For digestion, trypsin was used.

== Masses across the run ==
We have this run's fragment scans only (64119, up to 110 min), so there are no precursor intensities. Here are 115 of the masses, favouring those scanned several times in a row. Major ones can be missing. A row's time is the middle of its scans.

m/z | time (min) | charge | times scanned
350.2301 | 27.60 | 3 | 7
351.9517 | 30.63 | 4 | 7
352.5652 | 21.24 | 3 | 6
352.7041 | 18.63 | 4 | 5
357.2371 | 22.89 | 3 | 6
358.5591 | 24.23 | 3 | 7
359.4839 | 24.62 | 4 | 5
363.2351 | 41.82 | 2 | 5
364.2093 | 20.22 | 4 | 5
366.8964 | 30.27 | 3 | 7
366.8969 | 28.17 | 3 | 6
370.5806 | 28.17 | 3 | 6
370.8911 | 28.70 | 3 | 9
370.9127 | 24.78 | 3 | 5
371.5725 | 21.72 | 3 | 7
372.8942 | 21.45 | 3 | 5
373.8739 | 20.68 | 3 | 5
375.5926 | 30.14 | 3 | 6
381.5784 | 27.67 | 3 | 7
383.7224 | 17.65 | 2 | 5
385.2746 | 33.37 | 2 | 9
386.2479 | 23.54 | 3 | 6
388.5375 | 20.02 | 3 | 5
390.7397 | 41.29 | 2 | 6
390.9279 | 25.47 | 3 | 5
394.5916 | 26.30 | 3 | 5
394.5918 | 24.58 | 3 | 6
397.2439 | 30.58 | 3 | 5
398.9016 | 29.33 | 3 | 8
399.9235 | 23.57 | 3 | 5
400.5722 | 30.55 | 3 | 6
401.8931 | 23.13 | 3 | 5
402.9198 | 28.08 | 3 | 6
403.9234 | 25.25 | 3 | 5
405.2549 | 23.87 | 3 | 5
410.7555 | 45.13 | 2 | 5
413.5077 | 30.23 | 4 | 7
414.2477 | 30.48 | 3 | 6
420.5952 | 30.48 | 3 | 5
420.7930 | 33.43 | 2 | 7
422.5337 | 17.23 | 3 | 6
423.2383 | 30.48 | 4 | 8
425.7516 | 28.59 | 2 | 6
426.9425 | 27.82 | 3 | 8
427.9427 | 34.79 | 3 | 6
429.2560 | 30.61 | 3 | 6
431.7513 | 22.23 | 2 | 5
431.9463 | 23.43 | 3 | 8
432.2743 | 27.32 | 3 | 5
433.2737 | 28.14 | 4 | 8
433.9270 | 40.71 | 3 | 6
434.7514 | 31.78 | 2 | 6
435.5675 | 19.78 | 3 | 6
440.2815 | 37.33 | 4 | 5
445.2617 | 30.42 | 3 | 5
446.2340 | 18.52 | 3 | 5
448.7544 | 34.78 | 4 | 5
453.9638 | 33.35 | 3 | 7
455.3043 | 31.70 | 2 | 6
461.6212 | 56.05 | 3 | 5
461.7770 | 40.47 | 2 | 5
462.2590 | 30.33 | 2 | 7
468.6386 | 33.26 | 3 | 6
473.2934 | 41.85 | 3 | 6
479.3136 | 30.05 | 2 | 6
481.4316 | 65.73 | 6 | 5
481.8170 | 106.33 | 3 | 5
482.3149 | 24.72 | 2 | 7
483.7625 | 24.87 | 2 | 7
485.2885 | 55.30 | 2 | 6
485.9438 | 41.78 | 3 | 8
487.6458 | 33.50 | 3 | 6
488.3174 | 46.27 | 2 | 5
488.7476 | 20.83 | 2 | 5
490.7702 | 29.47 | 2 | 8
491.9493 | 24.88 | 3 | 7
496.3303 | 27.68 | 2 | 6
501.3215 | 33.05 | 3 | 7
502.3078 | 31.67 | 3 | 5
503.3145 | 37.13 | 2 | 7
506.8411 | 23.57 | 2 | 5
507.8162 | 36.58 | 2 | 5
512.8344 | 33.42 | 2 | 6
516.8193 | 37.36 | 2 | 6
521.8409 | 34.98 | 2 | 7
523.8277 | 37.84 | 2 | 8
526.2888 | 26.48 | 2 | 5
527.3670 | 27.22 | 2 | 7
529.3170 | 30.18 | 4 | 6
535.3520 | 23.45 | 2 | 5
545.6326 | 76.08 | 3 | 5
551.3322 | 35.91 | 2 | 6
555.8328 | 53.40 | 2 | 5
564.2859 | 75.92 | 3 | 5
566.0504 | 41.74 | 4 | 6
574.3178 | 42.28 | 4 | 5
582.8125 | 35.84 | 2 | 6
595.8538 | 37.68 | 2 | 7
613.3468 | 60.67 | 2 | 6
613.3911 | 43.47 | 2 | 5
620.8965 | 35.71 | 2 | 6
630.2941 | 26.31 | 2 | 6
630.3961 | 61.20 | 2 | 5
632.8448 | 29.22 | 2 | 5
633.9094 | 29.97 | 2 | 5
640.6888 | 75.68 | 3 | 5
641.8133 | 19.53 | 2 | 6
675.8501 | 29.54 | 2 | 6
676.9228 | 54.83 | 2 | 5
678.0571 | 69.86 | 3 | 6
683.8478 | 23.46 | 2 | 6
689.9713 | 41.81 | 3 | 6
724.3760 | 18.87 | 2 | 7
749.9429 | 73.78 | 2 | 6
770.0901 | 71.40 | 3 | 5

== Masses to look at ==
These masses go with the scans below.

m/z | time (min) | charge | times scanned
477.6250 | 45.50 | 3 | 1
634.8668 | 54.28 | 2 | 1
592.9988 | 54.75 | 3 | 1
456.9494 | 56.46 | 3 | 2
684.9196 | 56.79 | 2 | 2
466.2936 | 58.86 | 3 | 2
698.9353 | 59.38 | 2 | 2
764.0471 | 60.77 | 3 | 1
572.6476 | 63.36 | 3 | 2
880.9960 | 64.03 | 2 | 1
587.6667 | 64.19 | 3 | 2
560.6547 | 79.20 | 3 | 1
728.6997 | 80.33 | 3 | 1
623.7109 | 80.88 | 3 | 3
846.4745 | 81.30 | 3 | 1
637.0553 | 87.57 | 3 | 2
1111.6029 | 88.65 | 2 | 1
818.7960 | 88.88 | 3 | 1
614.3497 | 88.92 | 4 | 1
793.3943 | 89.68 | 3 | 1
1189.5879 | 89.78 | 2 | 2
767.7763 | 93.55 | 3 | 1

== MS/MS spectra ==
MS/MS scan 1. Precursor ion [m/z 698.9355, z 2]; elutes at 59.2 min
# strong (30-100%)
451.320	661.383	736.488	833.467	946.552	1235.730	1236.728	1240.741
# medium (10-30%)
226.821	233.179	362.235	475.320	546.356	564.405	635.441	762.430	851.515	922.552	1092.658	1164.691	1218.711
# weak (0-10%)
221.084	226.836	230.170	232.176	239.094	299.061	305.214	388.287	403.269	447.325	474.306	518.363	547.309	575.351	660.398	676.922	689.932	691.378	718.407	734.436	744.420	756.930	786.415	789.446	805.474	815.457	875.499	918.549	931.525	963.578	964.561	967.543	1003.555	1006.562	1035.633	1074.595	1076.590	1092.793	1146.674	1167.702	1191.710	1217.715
Fragment annotation: 451.320 = y1 | 564.405 = y2 | 635.441 = y3 | 736.488 = y4 | 851.515 = y5 | 922.552 = y6 | 1035.633 = y7 | 362.235 = b1 | 475.320 = b2 | 546.356 = b3 | 661.383 = b4 | 762.430 = b5 | 833.467 = b6 | 946.552 = b7 | 744.420 = b5-H2O | 815.457 = b6-H2O | 447.325 = a2 | 518.363 = a3 | 734.436 = a5 | 805.474 = a6 | 689.932 = parent-H2O^2 | 305.214 = cleaved tag
Sequence: [TMTpro]-GLADTALK[TMTpro], confident

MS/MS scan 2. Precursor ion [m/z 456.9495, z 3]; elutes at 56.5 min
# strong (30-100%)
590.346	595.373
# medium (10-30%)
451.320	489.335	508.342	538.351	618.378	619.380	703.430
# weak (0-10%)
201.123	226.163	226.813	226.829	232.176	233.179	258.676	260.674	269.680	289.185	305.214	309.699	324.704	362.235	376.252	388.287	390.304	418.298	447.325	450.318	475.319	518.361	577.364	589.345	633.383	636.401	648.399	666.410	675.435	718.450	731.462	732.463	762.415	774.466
Fragment annotation: 451.320 = y1 | 226.163 = y1^2 | 538.351 = y2 | 269.680 = y2^2 | 595.373 = y3 | 666.410 = y4 | 362.235 = b1 | 475.319 = b2 | 590.346 = b3 | 703.430 = b4 | 774.466 = b5 | 260.674 = y2-H2O^2 | 577.364 = y3-H2O | 289.185 = y3-H2O^2 | 648.399 = y4-H2O | 324.704 = y4-H2O^2 | 447.325 = a2 | 675.435 = a4 | 305.214 = cleaved tag
Sequence: [TMTpro]-GIDIAGSK[TMTpro], fairly confident

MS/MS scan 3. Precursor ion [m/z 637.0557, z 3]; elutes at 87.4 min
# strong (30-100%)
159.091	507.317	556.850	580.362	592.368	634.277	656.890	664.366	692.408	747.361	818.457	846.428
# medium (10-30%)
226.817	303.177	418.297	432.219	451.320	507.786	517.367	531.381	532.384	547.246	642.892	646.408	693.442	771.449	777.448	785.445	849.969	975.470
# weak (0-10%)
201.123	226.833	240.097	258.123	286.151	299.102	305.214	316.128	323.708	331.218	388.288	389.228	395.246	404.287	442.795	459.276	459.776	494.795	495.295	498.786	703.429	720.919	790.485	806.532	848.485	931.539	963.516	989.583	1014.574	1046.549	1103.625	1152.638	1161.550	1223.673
Fragment annotation: 451.320 = y1 | 580.362 = y2 | 693.442 = y3 | 806.532 = y4 | 418.297 = b1 | 517.367 = b2 | 646.408 = b3 | 703.429 = b4 | 818.457 = b5 | 931.539 = b6 | 1103.625 = b8 | 1014.574 = b7-H2O | 305.214 = cleaved tag
Sequence: [TMTpro]-LVEGDLTALIEK[TMTpro], confident
Probably co-isolated: [TMTpro]-FK[TMTpro]EVAEAWEVLSDEQR, 4+, precursor 636.84. Ions: 303.177 = y2 | 432.219 = y3 | 547.246 = y4 | 634.277 = y5 | 747.361 = y6 | 846.428 = y7 | 975.470 = y8 | 1161.550 = y9

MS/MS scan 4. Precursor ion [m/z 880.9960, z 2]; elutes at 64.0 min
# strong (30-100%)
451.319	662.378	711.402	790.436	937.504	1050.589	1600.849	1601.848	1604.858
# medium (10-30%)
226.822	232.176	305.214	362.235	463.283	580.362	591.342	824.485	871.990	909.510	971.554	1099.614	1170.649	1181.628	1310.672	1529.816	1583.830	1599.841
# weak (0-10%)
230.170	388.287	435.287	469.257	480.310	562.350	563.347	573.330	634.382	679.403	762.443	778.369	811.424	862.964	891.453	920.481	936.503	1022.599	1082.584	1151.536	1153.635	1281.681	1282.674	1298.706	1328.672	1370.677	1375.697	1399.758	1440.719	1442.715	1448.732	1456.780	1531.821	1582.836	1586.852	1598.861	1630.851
Fragment annotation: 451.319 = y1 | 580.362 = y2 | 711.402 = y3 | 824.485 = y4 | 971.554 = y5 | 1099.614 = y6 | 1170.649 = y7 | 1298.706 = y8 | 1399.758 = y9 | 362.235 = b1 | 463.283 = b2 | 591.342 = b3 | 662.378 = b4 | 790.436 = b5 | 937.504 = b6 | 1050.589 = b7 | 1181.628 = b8 | 1310.672 = b9 | 562.350 = y2-H2O | 1082.584 = y6-NH3 | 1281.681 = y8-NH3 | 573.330 = b3-H2O | 920.481 = b6-NH3 | 435.287 = a2 | 563.347 = a3 | 634.382 = a4 | 762.443 = a5 | 909.510 = a6 | 1022.599 = a7 | 1153.635 = a8 | 1282.674 = a9 | 871.990 = parent-H2O^2 | 305.214 = cleaved tag
Sequence: [TMTpro]-GTQAQFIMEK[TMTpro], confident

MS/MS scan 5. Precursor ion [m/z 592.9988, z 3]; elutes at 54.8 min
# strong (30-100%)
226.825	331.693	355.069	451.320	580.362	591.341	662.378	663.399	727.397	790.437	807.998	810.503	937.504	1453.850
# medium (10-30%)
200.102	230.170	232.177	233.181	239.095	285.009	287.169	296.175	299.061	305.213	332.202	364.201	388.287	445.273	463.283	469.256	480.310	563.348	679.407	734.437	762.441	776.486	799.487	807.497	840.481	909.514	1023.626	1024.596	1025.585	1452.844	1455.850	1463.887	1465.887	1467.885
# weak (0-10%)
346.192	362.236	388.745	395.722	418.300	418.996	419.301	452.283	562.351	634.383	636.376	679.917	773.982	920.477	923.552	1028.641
Relative to scan 4, the neutral mass is about 16.00 Da heavier. Shared peaks include that scan's b1, b2, b3, b4, b5, b6, y1 and y2. Shifted by that mass: that scan's y3 to 727.397, y4 to 840.481.
Fragment annotation: 451.320 = y1 | 580.362 = y2 | 727.397 = y3 | 364.201 = y3^2 | 840.481 = y4 | 362.236 = b1 | 463.283 = b2 | 591.341 = b3 | 662.378 = b4 | 790.437 = b5 | 937.504 = b6 | 562.351 = y2-H2O | 663.399 = y3-CH4SO | 332.202 = y3-CH4SO^2 | 776.486 = y4-CH4SO | 923.552 = y5-CH4SO | 445.273 = b2-H2O | 920.477 = b6-NH3 | 563.348 = a3 | 634.383 = a4 | 762.441 = a5 | 909.514 = a6 | 305.213 = cleaved tag
Sequence: [TMTpro]-GTQAQFIM[Oxidation]EK[TMTpro], confident

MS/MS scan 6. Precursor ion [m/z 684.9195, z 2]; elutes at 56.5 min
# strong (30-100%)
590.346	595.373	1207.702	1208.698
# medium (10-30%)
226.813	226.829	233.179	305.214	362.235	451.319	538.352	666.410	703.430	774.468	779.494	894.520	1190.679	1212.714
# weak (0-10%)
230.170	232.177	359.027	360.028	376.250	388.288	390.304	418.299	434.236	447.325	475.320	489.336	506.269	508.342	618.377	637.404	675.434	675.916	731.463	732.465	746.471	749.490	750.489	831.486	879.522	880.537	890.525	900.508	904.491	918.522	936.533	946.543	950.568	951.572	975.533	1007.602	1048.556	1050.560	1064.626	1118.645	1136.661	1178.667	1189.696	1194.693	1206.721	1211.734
The same neutral mass as scan 2, at another charge and at about the same time. Shared peaks include that scan's b2, b3, b4, b5, y1, y2, y3 and y4.
Fragment annotation: 451.319 = y1 | 538.352 = y2 | 595.373 = y3 | 666.410 = y4 | 779.494 = y5 | 894.520 = y6 | 1007.602 = y7 | 362.235 = b1 | 475.320 = b2 | 590.346 = b3 | 703.430 = b4 | 774.468 = b5 | 831.486 = b6 | 918.522 = b7 | 900.508 = b7-H2O | 447.325 = a2 | 675.434 = a4 | 746.471 = a5 | 890.525 = a7 | 675.916 = parent-H2O^2 | 305.214 = cleaved tag
Sequence: [TMTpro]-GIDIAGSK[TMTpro], fairly confident

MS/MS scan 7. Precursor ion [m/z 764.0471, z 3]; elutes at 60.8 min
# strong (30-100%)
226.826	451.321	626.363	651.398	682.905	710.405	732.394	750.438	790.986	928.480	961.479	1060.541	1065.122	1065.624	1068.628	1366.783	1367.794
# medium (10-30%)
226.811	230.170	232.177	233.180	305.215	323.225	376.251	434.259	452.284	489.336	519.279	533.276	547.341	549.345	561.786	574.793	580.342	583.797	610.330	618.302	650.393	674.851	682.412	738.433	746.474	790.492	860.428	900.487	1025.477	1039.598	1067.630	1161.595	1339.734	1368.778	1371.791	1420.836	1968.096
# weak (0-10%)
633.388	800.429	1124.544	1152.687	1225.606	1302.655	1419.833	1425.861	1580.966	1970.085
Fragment annotation: 1025.477 = y9 | 1124.544 = y10 | 452.284 = b1 | 580.342 = b2 | 800.429 = b4 | 928.480 = b5 | 533.276 = b6^2 | 583.797 = b7^2 | 618.302 = y6-CH4SO | 860.428 = y8-CH4SO | 961.479 = y9-CH4SO | 1060.541 = y10-CH4SO | 1161.595 = y11-CH4SO | 574.793 = b7-H2O^2 | 674.851 = b9-H2O^2 | 900.487 = a5 | 305.215 = cleaved tag
Sequence: [TMTpro]-FQYGQHTVTLETGM[Oxidation]MAR, tentative or [TMTpro]-FQYGQHTVTLETGMM[Oxidation]AR, tentative
The site of the modification is ambiguous.

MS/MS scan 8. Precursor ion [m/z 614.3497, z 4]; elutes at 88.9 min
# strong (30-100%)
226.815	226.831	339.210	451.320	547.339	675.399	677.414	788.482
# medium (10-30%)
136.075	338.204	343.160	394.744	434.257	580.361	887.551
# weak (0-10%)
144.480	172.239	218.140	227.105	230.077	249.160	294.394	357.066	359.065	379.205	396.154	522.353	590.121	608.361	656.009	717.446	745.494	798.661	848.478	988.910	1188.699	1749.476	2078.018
Fragment annotation: 451.320 = y1 | 580.361 = y2 | 677.414 = y3 | 339.210 = y3^2 | 848.478 = y5 | 434.257 = b1 | 547.339 = b2 | 675.399 = b3 | 788.482 = b4 | 887.551 = b5 | 230.077 = int(ND) | 343.160 = int(LND) | 136.075 = Imm-Y
Sequence: [TMTpro]-EIQLVLNDLTYGNPEK[TMTpro], confident

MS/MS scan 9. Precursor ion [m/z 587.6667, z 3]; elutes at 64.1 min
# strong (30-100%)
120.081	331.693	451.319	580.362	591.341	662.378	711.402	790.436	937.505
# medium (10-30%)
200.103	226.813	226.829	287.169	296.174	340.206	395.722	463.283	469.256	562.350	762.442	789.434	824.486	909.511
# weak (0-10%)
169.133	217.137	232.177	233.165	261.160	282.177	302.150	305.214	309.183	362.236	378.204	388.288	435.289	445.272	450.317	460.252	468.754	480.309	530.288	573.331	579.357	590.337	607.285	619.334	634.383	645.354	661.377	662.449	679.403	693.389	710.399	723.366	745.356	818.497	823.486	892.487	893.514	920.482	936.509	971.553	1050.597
Same neutral mass as scan 4, at another charge and at about the same time. Shared peaks include that scan's b5, b6, b7, y1, y2, y3, y4 and y5.
Fragment annotation: 451.319 = y1 | 580.362 = y2 | 711.402 = y3 | 824.486 = y4 | 971.553 = y5 | 362.236 = b1 | 463.283 = b2 | 591.341 = b3 | 662.378 = b4 | 790.436 = b5 | 937.505 = b6 | 1050.597 = b7 | 562.350 = y2-H2O | 693.389 = y3-H2O | 445.272 = b2-H2O | 573.331 = b3-H2O | 645.354 = b4-NH3 | 920.482 = b6-NH3 | 435.289 = a2 | 634.383 = a4 | 762.442 = a5 | 909.511 = a6 | 200.103 = int(QA) | 233.165 = int(FI-CO) | 261.160 = int(FI) | 460.252 = int(AQFI) | 120.081 = Imm-F | 305.214 = cleaved tag
Sequence: [TMTpro]-GTQAQFIMEK[TMTpro], confident

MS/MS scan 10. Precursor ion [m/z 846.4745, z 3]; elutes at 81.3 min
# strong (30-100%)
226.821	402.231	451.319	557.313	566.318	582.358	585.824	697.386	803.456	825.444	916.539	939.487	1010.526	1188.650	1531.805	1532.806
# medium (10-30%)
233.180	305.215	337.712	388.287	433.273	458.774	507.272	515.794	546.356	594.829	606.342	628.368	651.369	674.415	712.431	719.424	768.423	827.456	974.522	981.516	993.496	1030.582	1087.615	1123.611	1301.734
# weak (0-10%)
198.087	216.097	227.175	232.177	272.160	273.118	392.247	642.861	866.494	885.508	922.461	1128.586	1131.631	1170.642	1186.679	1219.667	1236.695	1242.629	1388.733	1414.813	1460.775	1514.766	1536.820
Fragment annotation: 451.319 = y1 | 582.358 = y2 | 697.386 = y3 | 768.423 = y4 | 825.444 = y5 | 939.487 = y6 | 1010.526 = y7 | 1123.611 = y8 | 1236.695 = y9 | 433.273 = b1 | 546.356 = b2 | 674.415 = b3 | 803.456 = b4 | 916.539 = b5 | 1030.582 = b6 | 1131.631 = b7 | 1188.650 = b8 | 1301.734 = b9 | 1414.813 = b10 | 922.461 = y6-NH3 | 993.496 = y7-NH3 | 1219.667 = y9-NH3 | 1170.642 = b8-H2O | 198.087 = int(NT-H2O) | 216.097 = int(NT) | 227.175 = int(IL) | 272.160 = int(TGI) | 273.118 = int(NTG) | 305.215 = cleaved tag
Sequence: [TMTpro]-QIQEINTGILIANGADMK[TMTpro], fairly confident

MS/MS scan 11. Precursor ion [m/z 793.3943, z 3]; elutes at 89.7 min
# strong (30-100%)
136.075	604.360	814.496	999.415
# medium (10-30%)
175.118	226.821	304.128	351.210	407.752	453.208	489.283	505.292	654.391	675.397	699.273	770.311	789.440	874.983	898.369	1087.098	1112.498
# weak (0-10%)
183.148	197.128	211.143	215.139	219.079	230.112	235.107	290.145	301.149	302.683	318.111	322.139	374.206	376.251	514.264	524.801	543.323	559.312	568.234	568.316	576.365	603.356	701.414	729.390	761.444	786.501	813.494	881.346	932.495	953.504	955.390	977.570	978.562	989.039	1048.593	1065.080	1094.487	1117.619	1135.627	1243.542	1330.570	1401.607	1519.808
Fragment annotation: 175.118 = y1 | 290.145 = y2 | 453.208 = y3 | 568.234 = y4 | 699.273 = y5 | 770.311 = y6 | 898.369 = y7 | 999.415 = y8 | 1112.498 = y9 | 1243.542 = y10 | 1330.570 = y11 | 1401.607 = y12 | 376.251 = b1 | 505.292 = b2 | 604.360 = b3 | 701.414 = b4 | 814.496 = b5 | 1048.593 = b7 | 1135.627 = b8 | 881.346 = y7-NH3 | 1094.487 = y9-H2O | 1117.619 = b8-H2O | 576.365 = a3 | 786.501 = a5 | 183.148 = int(PL-CO) | 197.128 = int(VP) | 211.143 = int(PL) | 215.139 = int(LT) | 219.079 = int(SM) | 230.112 = int(TQ) | 235.107 = int(YA) | 301.149 = int(TQA) | 304.128 = int(YAS-H2O) | 318.111 = int(AMD) | 322.139 = int(YAS) | 374.206 = int(PLY) | 136.075 = Imm-Y
Sequence: [TMTpro]-AEVPLYASMLTQAMDYDR, confident

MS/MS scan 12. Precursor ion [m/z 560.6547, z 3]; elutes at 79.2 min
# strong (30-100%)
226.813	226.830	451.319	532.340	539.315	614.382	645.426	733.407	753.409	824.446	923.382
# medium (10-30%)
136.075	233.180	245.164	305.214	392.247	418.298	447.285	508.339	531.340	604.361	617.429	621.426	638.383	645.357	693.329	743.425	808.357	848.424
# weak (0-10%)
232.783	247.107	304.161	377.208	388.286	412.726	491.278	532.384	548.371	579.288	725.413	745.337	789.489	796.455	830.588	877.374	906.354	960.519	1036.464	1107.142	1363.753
Fragment annotation: 451.319 = y1 | 614.382 = y2 | 743.425 = y3 | 392.247 = b1 | 539.315 = b2 | 638.383 = b3 | 753.409 = b4 | 824.446 = b5 | 725.413 = y3-H2O | 796.455 = a5 | 136.075 = Imm-Y | 305.214 = cleaved tag
Sequence: [TMTpro]-SFVDALEYK[TMTpro], confident

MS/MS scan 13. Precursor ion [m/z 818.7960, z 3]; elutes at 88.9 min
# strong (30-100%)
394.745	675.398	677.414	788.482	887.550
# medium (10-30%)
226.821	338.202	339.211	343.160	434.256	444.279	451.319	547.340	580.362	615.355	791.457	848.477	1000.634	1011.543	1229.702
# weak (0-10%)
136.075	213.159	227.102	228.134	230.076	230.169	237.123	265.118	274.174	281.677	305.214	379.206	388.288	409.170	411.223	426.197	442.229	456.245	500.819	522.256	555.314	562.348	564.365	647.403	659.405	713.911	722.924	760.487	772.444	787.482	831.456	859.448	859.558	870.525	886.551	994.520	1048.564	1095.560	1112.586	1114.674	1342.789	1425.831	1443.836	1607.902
The same neutral mass as scan 8, in a different charge state and at about the same time. Recurring here: scan 8's b3, b4, b5, y1, y2, y3, y3^2 and y5.
Fragment annotation: 451.319 = y1 | 580.362 = y2 | 677.414 = y3 | 339.211 = y3^2 | 791.457 = y4 | 848.477 = y5 | 1011.543 = y6 | 1112.586 = y7 | 434.256 = b1 | 547.340 = b2 | 675.398 = b3 | 788.482 = b4 | 887.550 = b5 | 1000.634 = b6 | 1114.674 = b7 | 1229.702 = b8 | 1342.789 = b9 | 1443.836 = b10 | 562.348 = y2-H2O | 281.677 = y2-H2O^2 | 659.405 = y3-H2O | 831.456 = y5-NH3 | 994.520 = y6-NH3 | 1095.560 = y7-NH3 | 870.525 = b5-NH3 | 1425.831 = b10-H2O | 647.403 = a3 | 760.487 = a4 | 859.558 = a5 | 213.159 = int(LV) | 227.102 = int(PE) | 228.134 = int(LN) | 230.076 = int(ND) | 237.123 = int(TY-CO) | 265.118 = int(TY) | 343.160 = int(LND) | 442.229 = int(VLND) | 456.245 = int(LNDL) | 136.075 = Imm-Y | 305.214 = cleaved tag
Sequence: [TMTpro]-EIQLVLNDLTYGNPEK[TMTpro], confident

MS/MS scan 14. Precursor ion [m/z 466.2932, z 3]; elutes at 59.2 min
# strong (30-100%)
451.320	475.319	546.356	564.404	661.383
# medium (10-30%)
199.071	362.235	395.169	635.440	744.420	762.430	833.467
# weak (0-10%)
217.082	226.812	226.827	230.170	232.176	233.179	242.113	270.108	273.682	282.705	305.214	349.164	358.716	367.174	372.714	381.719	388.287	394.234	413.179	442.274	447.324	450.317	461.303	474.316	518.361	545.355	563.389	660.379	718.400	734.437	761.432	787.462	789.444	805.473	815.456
The same neutral mass as scan 1, in a different charge state and at about the same time. Recurring here: scan 1's b2, b3, b4, b5, b6, y1, y2 and y3.
Fragment annotation: 451.320 = y1 | 564.404 = y2 | 282.705 = y2^2 | 635.440 = y3 | 362.235 = b1 | 475.319 = b2 | 546.356 = b3 | 661.383 = b4 | 762.430 = b5 | 833.467 = b6 | 744.420 = b5-H2O | 815.456 = b6-H2O | 447.324 = a2 | 518.361 = a3 | 734.437 = a5 | 805.473 = a6 | 199.071 = int(DT-H2O) | 217.082 = int(DT) | 305.214 = cleaved tag
Sequence: [TMTpro]-GLADTALK[TMTpro], confident

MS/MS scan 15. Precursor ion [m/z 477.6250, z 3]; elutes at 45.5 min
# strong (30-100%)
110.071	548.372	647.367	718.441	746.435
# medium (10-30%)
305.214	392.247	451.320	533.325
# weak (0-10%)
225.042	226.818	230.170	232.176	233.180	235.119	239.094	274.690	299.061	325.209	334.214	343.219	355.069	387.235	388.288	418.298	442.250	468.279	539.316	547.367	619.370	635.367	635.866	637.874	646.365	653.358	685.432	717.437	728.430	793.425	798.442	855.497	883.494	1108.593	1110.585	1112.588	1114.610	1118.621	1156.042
Fragment annotation: 451.320 = y1 | 548.372 = y2 | 274.690 = y2^2 | 685.432 = y3 | 343.219 = y3^2 | 418.298 = b1 | 533.325 = b2 | 647.367 = b3 | 746.435 = b4 | 883.494 = b5 | 442.250 = b5^2 | 728.430 = b4-H2O | 619.370 = a3 | 718.441 = a4 | 855.497 = a5 | 235.119 = int(HP) | 110.071 = Imm-H | 305.214 = cleaved tag
Sequence: [TMTpro]-LDNVHPK[TMTpro], confident

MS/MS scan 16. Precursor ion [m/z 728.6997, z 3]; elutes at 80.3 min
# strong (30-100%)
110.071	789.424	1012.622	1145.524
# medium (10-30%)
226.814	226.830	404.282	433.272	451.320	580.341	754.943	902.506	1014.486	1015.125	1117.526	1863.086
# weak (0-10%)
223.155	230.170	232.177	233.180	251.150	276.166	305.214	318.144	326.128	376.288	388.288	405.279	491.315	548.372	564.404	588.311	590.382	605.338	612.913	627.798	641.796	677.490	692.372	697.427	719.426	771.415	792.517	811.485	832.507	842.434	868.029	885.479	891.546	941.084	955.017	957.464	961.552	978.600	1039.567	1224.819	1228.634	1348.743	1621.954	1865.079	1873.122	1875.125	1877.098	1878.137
Fragment annotation: 605.338 = y5 | 692.372 = y6 | 789.424 = y7 | 902.506 = y8 | 1039.567 = y9 | 433.272 = b1 | 580.341 = b2 | 842.434 = b4 | 957.464 = b5 | 1014.486 = b6 | 1145.524 = b7 | 641.796 = b8^2 | 588.311 = y5-NH3 | 771.415 = y7-H2O | 885.479 = y8-NH3 | 405.279 = a1 | 1117.526 = a7 | 223.155 = int(HL-CO) | 251.150 = int(HL) | 318.144 = int(PYG) | 326.128 = int(GMH) | 110.071 = Imm-H | 305.214 = cleaved tag
Sequence: [TMTpro]-QFFDDGMHLPSPYGIR, confident
Probably co-isolated: [TMTpro]-VSVELEK[TMTpro]DLLK[TMTpro], 3+, precursor 729.12. Ions: 451.320 = y1 | 491.315 = b2 | 564.404 = y2 | 590.382 = b3 | 677.490 = y3 | 719.426 = b4 | 792.517 = y4 | 832.507 = b5 | 961.552 = b6 | 1224.819 = y5 | 1621.954 = b9

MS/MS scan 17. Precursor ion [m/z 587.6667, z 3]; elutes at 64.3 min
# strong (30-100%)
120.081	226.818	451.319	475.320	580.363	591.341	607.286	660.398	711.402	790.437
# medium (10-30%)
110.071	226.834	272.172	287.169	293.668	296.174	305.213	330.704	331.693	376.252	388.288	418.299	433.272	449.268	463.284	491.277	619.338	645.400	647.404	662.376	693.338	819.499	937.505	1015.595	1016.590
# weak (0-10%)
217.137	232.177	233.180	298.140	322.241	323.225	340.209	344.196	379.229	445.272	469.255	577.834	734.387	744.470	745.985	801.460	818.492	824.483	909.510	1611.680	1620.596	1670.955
Same precursor as scan 9 and at about the same time. The peaks in common include that scan's b3, b4, b5, b6, y1, y2, y3 and y4.
Fragment annotation: 451.319 = y1 | 580.363 = y2 | 711.402 = y3 | 824.483 = y4 | 463.284 = b2 | 591.341 = b3 | 662.376 = b4 | 790.437 = b5 | 937.505 = b6 | 445.272 = b2-H2O | 909.510 = a6 | 120.081 = Imm-F | 305.213 = cleaved tag
Sequence: [TMTpro]-GTQAQFIMEK[TMTpro], confident

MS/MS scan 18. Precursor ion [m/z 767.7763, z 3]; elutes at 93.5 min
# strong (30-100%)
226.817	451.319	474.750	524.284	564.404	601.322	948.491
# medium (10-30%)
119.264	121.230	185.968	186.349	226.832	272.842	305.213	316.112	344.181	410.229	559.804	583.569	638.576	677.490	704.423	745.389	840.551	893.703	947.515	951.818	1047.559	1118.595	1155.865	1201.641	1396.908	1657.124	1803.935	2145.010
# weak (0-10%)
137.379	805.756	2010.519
Fragment annotation: 451.319 = y1 | 564.404 = y2 | 677.490 = y3 | 840.551 = y4 | 704.423 = b4 | 948.491 = b6 | 1047.559 = b7 | 1118.595 = b8 | 1201.641 = b9-H2O | 316.112 = int(ADE) | 344.181 = int(TLE) | 305.213 = cleaved tag
Sequence: [TMTpro]-NLTADEVATLEYLLK[TMTpro], confident

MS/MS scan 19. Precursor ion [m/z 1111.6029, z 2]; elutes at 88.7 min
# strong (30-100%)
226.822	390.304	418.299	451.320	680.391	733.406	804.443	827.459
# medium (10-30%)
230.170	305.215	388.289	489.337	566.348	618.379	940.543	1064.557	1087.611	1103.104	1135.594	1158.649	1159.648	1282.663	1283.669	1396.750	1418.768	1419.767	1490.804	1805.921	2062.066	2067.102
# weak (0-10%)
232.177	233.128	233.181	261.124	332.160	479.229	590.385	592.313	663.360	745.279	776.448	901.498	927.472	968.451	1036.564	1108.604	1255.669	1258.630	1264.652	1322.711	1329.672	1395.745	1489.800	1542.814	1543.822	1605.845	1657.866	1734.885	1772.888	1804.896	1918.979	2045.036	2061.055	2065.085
Fragment annotation: 451.320 = y1 | 566.348 = y2 | 680.391 = y3 | 827.459 = y4 | 940.543 = y5 | 1087.611 = y6 | 1158.649 = y7 | 1418.768 = y9 | 1489.800 = y10 | 1804.896 = y13 | 418.299 = b1 | 489.337 = b2 | 618.379 = b3 | 733.406 = b4 | 804.443 = b5 | 901.498 = b6 | 1064.557 = b7 | 1135.594 = b8 | 1282.663 = b9 | 1395.745 = b10 | 1542.814 = b11 | 663.360 = y3-NH3 | 1264.652 = b9-H2O | 390.304 = a1 | 590.385 = a3 | 776.448 = a5 | 1036.564 = a7 | 233.128 = int(PY-CO) | 261.124 = int(PY) | 332.160 = int(APY) | 479.229 = int(PYAF) | 592.313 = int(PYAFL) | 305.215 = cleaved tag | 1159.648 = y7 isotope | 1283.669 = b9 isotope | 1396.750 = b10 isotope | 1419.767 = y9 isotope | 1543.822 = b11 isotope
Sequence: [TMTpro]-IAEDAPYAFLFNDK[TMTpro], confident

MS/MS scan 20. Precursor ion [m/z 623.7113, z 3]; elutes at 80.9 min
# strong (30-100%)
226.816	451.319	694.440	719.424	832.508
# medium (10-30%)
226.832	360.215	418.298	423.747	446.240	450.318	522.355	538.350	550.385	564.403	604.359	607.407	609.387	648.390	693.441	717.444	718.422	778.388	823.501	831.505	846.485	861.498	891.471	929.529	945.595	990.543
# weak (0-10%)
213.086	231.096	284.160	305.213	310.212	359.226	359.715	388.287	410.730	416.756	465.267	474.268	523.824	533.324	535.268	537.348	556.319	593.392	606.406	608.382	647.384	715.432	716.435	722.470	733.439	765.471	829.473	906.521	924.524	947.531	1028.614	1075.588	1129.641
Fragment annotation: 451.319 = y1 | 550.385 = y2 | 607.407 = y3 | 694.440 = y4 | 924.524 = y6 | 418.298 = b1 | 648.390 = b3 | 719.424 = b4 | 832.508 = b5 | 945.595 = b6 | 906.521 = y6-H2O | 213.086 = int(TE-H2O) | 231.096 = int(TE) | 305.213 = cleaved tag
Sequence: [TMTpro]-ITEAILTESGVK[TMTpro], confident

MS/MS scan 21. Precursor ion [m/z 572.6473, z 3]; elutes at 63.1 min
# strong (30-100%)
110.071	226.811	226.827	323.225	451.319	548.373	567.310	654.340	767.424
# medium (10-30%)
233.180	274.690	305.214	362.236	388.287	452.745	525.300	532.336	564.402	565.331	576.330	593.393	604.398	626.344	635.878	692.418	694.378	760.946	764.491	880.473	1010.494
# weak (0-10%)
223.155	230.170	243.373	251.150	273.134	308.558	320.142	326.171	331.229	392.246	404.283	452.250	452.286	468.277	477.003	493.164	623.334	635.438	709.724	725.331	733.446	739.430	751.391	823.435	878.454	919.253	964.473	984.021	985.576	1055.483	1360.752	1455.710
Fragment annotation: 451.319 = y1 | 548.373 = y2 | 274.690 = y2^2 | 331.229 = y3^2 | 452.286 = b1 | 567.310 = b2 | 751.391 = b4 | 1055.483 = b7 | 305.214 = cleaved tag
Sequence: [TMTpro]-FDPSSGC[Carbamidomethyl]LPK[TMTpro], confident

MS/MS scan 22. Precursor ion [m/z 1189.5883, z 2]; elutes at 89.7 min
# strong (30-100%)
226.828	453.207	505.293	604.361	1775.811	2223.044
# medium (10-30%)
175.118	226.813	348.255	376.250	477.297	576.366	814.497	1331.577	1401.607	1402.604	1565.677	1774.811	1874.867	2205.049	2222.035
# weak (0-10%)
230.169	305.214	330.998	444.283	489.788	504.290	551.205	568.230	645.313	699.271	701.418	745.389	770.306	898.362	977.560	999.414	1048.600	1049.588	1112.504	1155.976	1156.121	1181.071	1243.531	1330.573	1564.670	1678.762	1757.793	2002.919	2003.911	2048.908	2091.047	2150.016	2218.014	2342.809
The same neutral mass as scan 11, at another charge and at about the same time. The peaks in common include scan 11's y5, y6, y7, y8, y9, y10, y11 and y12.
Fragment annotation: 175.118 = y1 | 453.207 = y3 | 568.230 = y4 | 699.271 = y5 | 770.306 = y6 | 898.362 = y7 | 999.414 = y8 | 1112.504 = y9 | 1243.531 = y10 | 1330.573 = y11 | 1401.607 = y12 | 1564.670 = y13 | 1774.811 = y15 | 2002.919 = y17 | 376.250 = b1 | 505.293 = b2 | 604.361 = b3 | 701.418 = b4 | 814.497 = b5 | 977.560 = b6 | 1048.600 = b7 | 551.205 = y4-NH3 | 1757.793 = y15-NH3 | 348.255 = a1 | 477.297 = a2 | 576.366 = a3 | 1181.071 = parent-NH3^2 | 305.214 = cleaved tag | 1402.604 = y12 isotope
Sequence: [TMTpro]-AEVPLYASMLTQAMDYDR, confident

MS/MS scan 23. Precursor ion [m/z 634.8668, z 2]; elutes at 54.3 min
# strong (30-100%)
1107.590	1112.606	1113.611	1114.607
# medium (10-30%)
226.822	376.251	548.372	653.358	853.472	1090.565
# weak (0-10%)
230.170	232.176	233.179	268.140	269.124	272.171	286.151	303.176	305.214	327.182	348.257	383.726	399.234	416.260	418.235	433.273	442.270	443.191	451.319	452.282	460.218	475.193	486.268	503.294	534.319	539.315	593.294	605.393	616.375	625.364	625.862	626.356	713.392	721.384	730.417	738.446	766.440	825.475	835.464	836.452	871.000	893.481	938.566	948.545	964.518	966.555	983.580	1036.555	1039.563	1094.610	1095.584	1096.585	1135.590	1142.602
Fragment annotation: 303.176 = y2 | 416.260 = y3 | 503.294 = y4 | 616.375 = y5 | 730.417 = y6 | 893.481 = y7 | 376.251 = b1 | 539.315 = b2 | 653.358 = b3 | 766.440 = b4 | 853.472 = b5 | 966.555 = b6 | 1094.610 = b7 | 286.151 = y2-NH3 | 399.234 = y3-NH3 | 486.268 = y4-NH3 | 713.392 = y6-NH3 | 835.464 = b5-H2O | 836.452 = b5-NH3 | 948.545 = b6-H2O | 348.257 = a1 | 625.364 = a3 | 738.446 = a4 | 825.475 = a5 | 938.566 = a6 | 625.862 = parent-H2O^2 | 626.356 = parent-NH3^2 | 305.214 = cleaved tag
Sequence: [TMTpro]-AYNLSLQR, confident

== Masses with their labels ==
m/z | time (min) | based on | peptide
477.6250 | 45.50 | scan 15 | [TMTpro]-LDNVHPK[TMTpro]
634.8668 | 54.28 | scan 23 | [TMTpro]-AYNLSLQR
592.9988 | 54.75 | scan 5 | [TMTpro]-GTQAQFIM[Oxidation]EK[TMTpro]
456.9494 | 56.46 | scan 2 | [TMTpro]-GIDIAGSK[TMTpro]
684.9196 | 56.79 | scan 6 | [TMTpro]-GIDIAGSK[TMTpro]
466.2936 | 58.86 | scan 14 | [TMTpro]-GLADTALK[TMTpro]
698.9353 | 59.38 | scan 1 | [TMTpro]-GLADTALK[TMTpro]
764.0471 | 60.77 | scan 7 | [TMTpro]-FQYGQHTVTLETGM[Oxidation]MAR (site uncertain)
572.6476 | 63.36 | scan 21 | [TMTpro]-FDPSSGC[Carbamidomethyl]LPK[TMTpro]
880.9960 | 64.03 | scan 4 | [TMTpro]-GTQAQFIMEK[TMTpro]
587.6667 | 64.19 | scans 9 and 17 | [TMTpro]-GTQAQFIMEK[TMTpro]
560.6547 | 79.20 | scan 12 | [TMTpro]-SFVDALEYK[TMTpro]
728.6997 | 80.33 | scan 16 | [TMTpro]-QFFDDGMHLPSPYGIR
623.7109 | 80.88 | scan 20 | [TMTpro]-ITEAILTESGVK[TMTpro]
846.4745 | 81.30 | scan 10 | [TMTpro]-QIQEINTGILIANGADMK[TMTpro]
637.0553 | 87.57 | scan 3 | [TMTpro]-LVEGDLTALIEK[TMTpro]
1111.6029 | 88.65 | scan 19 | [TMTpro]-IAEDAPYAFLFNDK[TMTpro]
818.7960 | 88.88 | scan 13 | [TMTpro]-EIQLVLNDLTYGNPEK[TMTpro]
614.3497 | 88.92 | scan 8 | [TMTpro]-EIQLVLNDLTYGNPEK[TMTpro]
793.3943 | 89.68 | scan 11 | [TMTpro]-AEVPLYASMLTQAMDYDR
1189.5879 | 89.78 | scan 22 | [TMTpro]-AEVPLYASMLTQAMDYDR
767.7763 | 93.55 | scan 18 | [TMTpro]-NLTADEVATLEYLLK[TMTpro]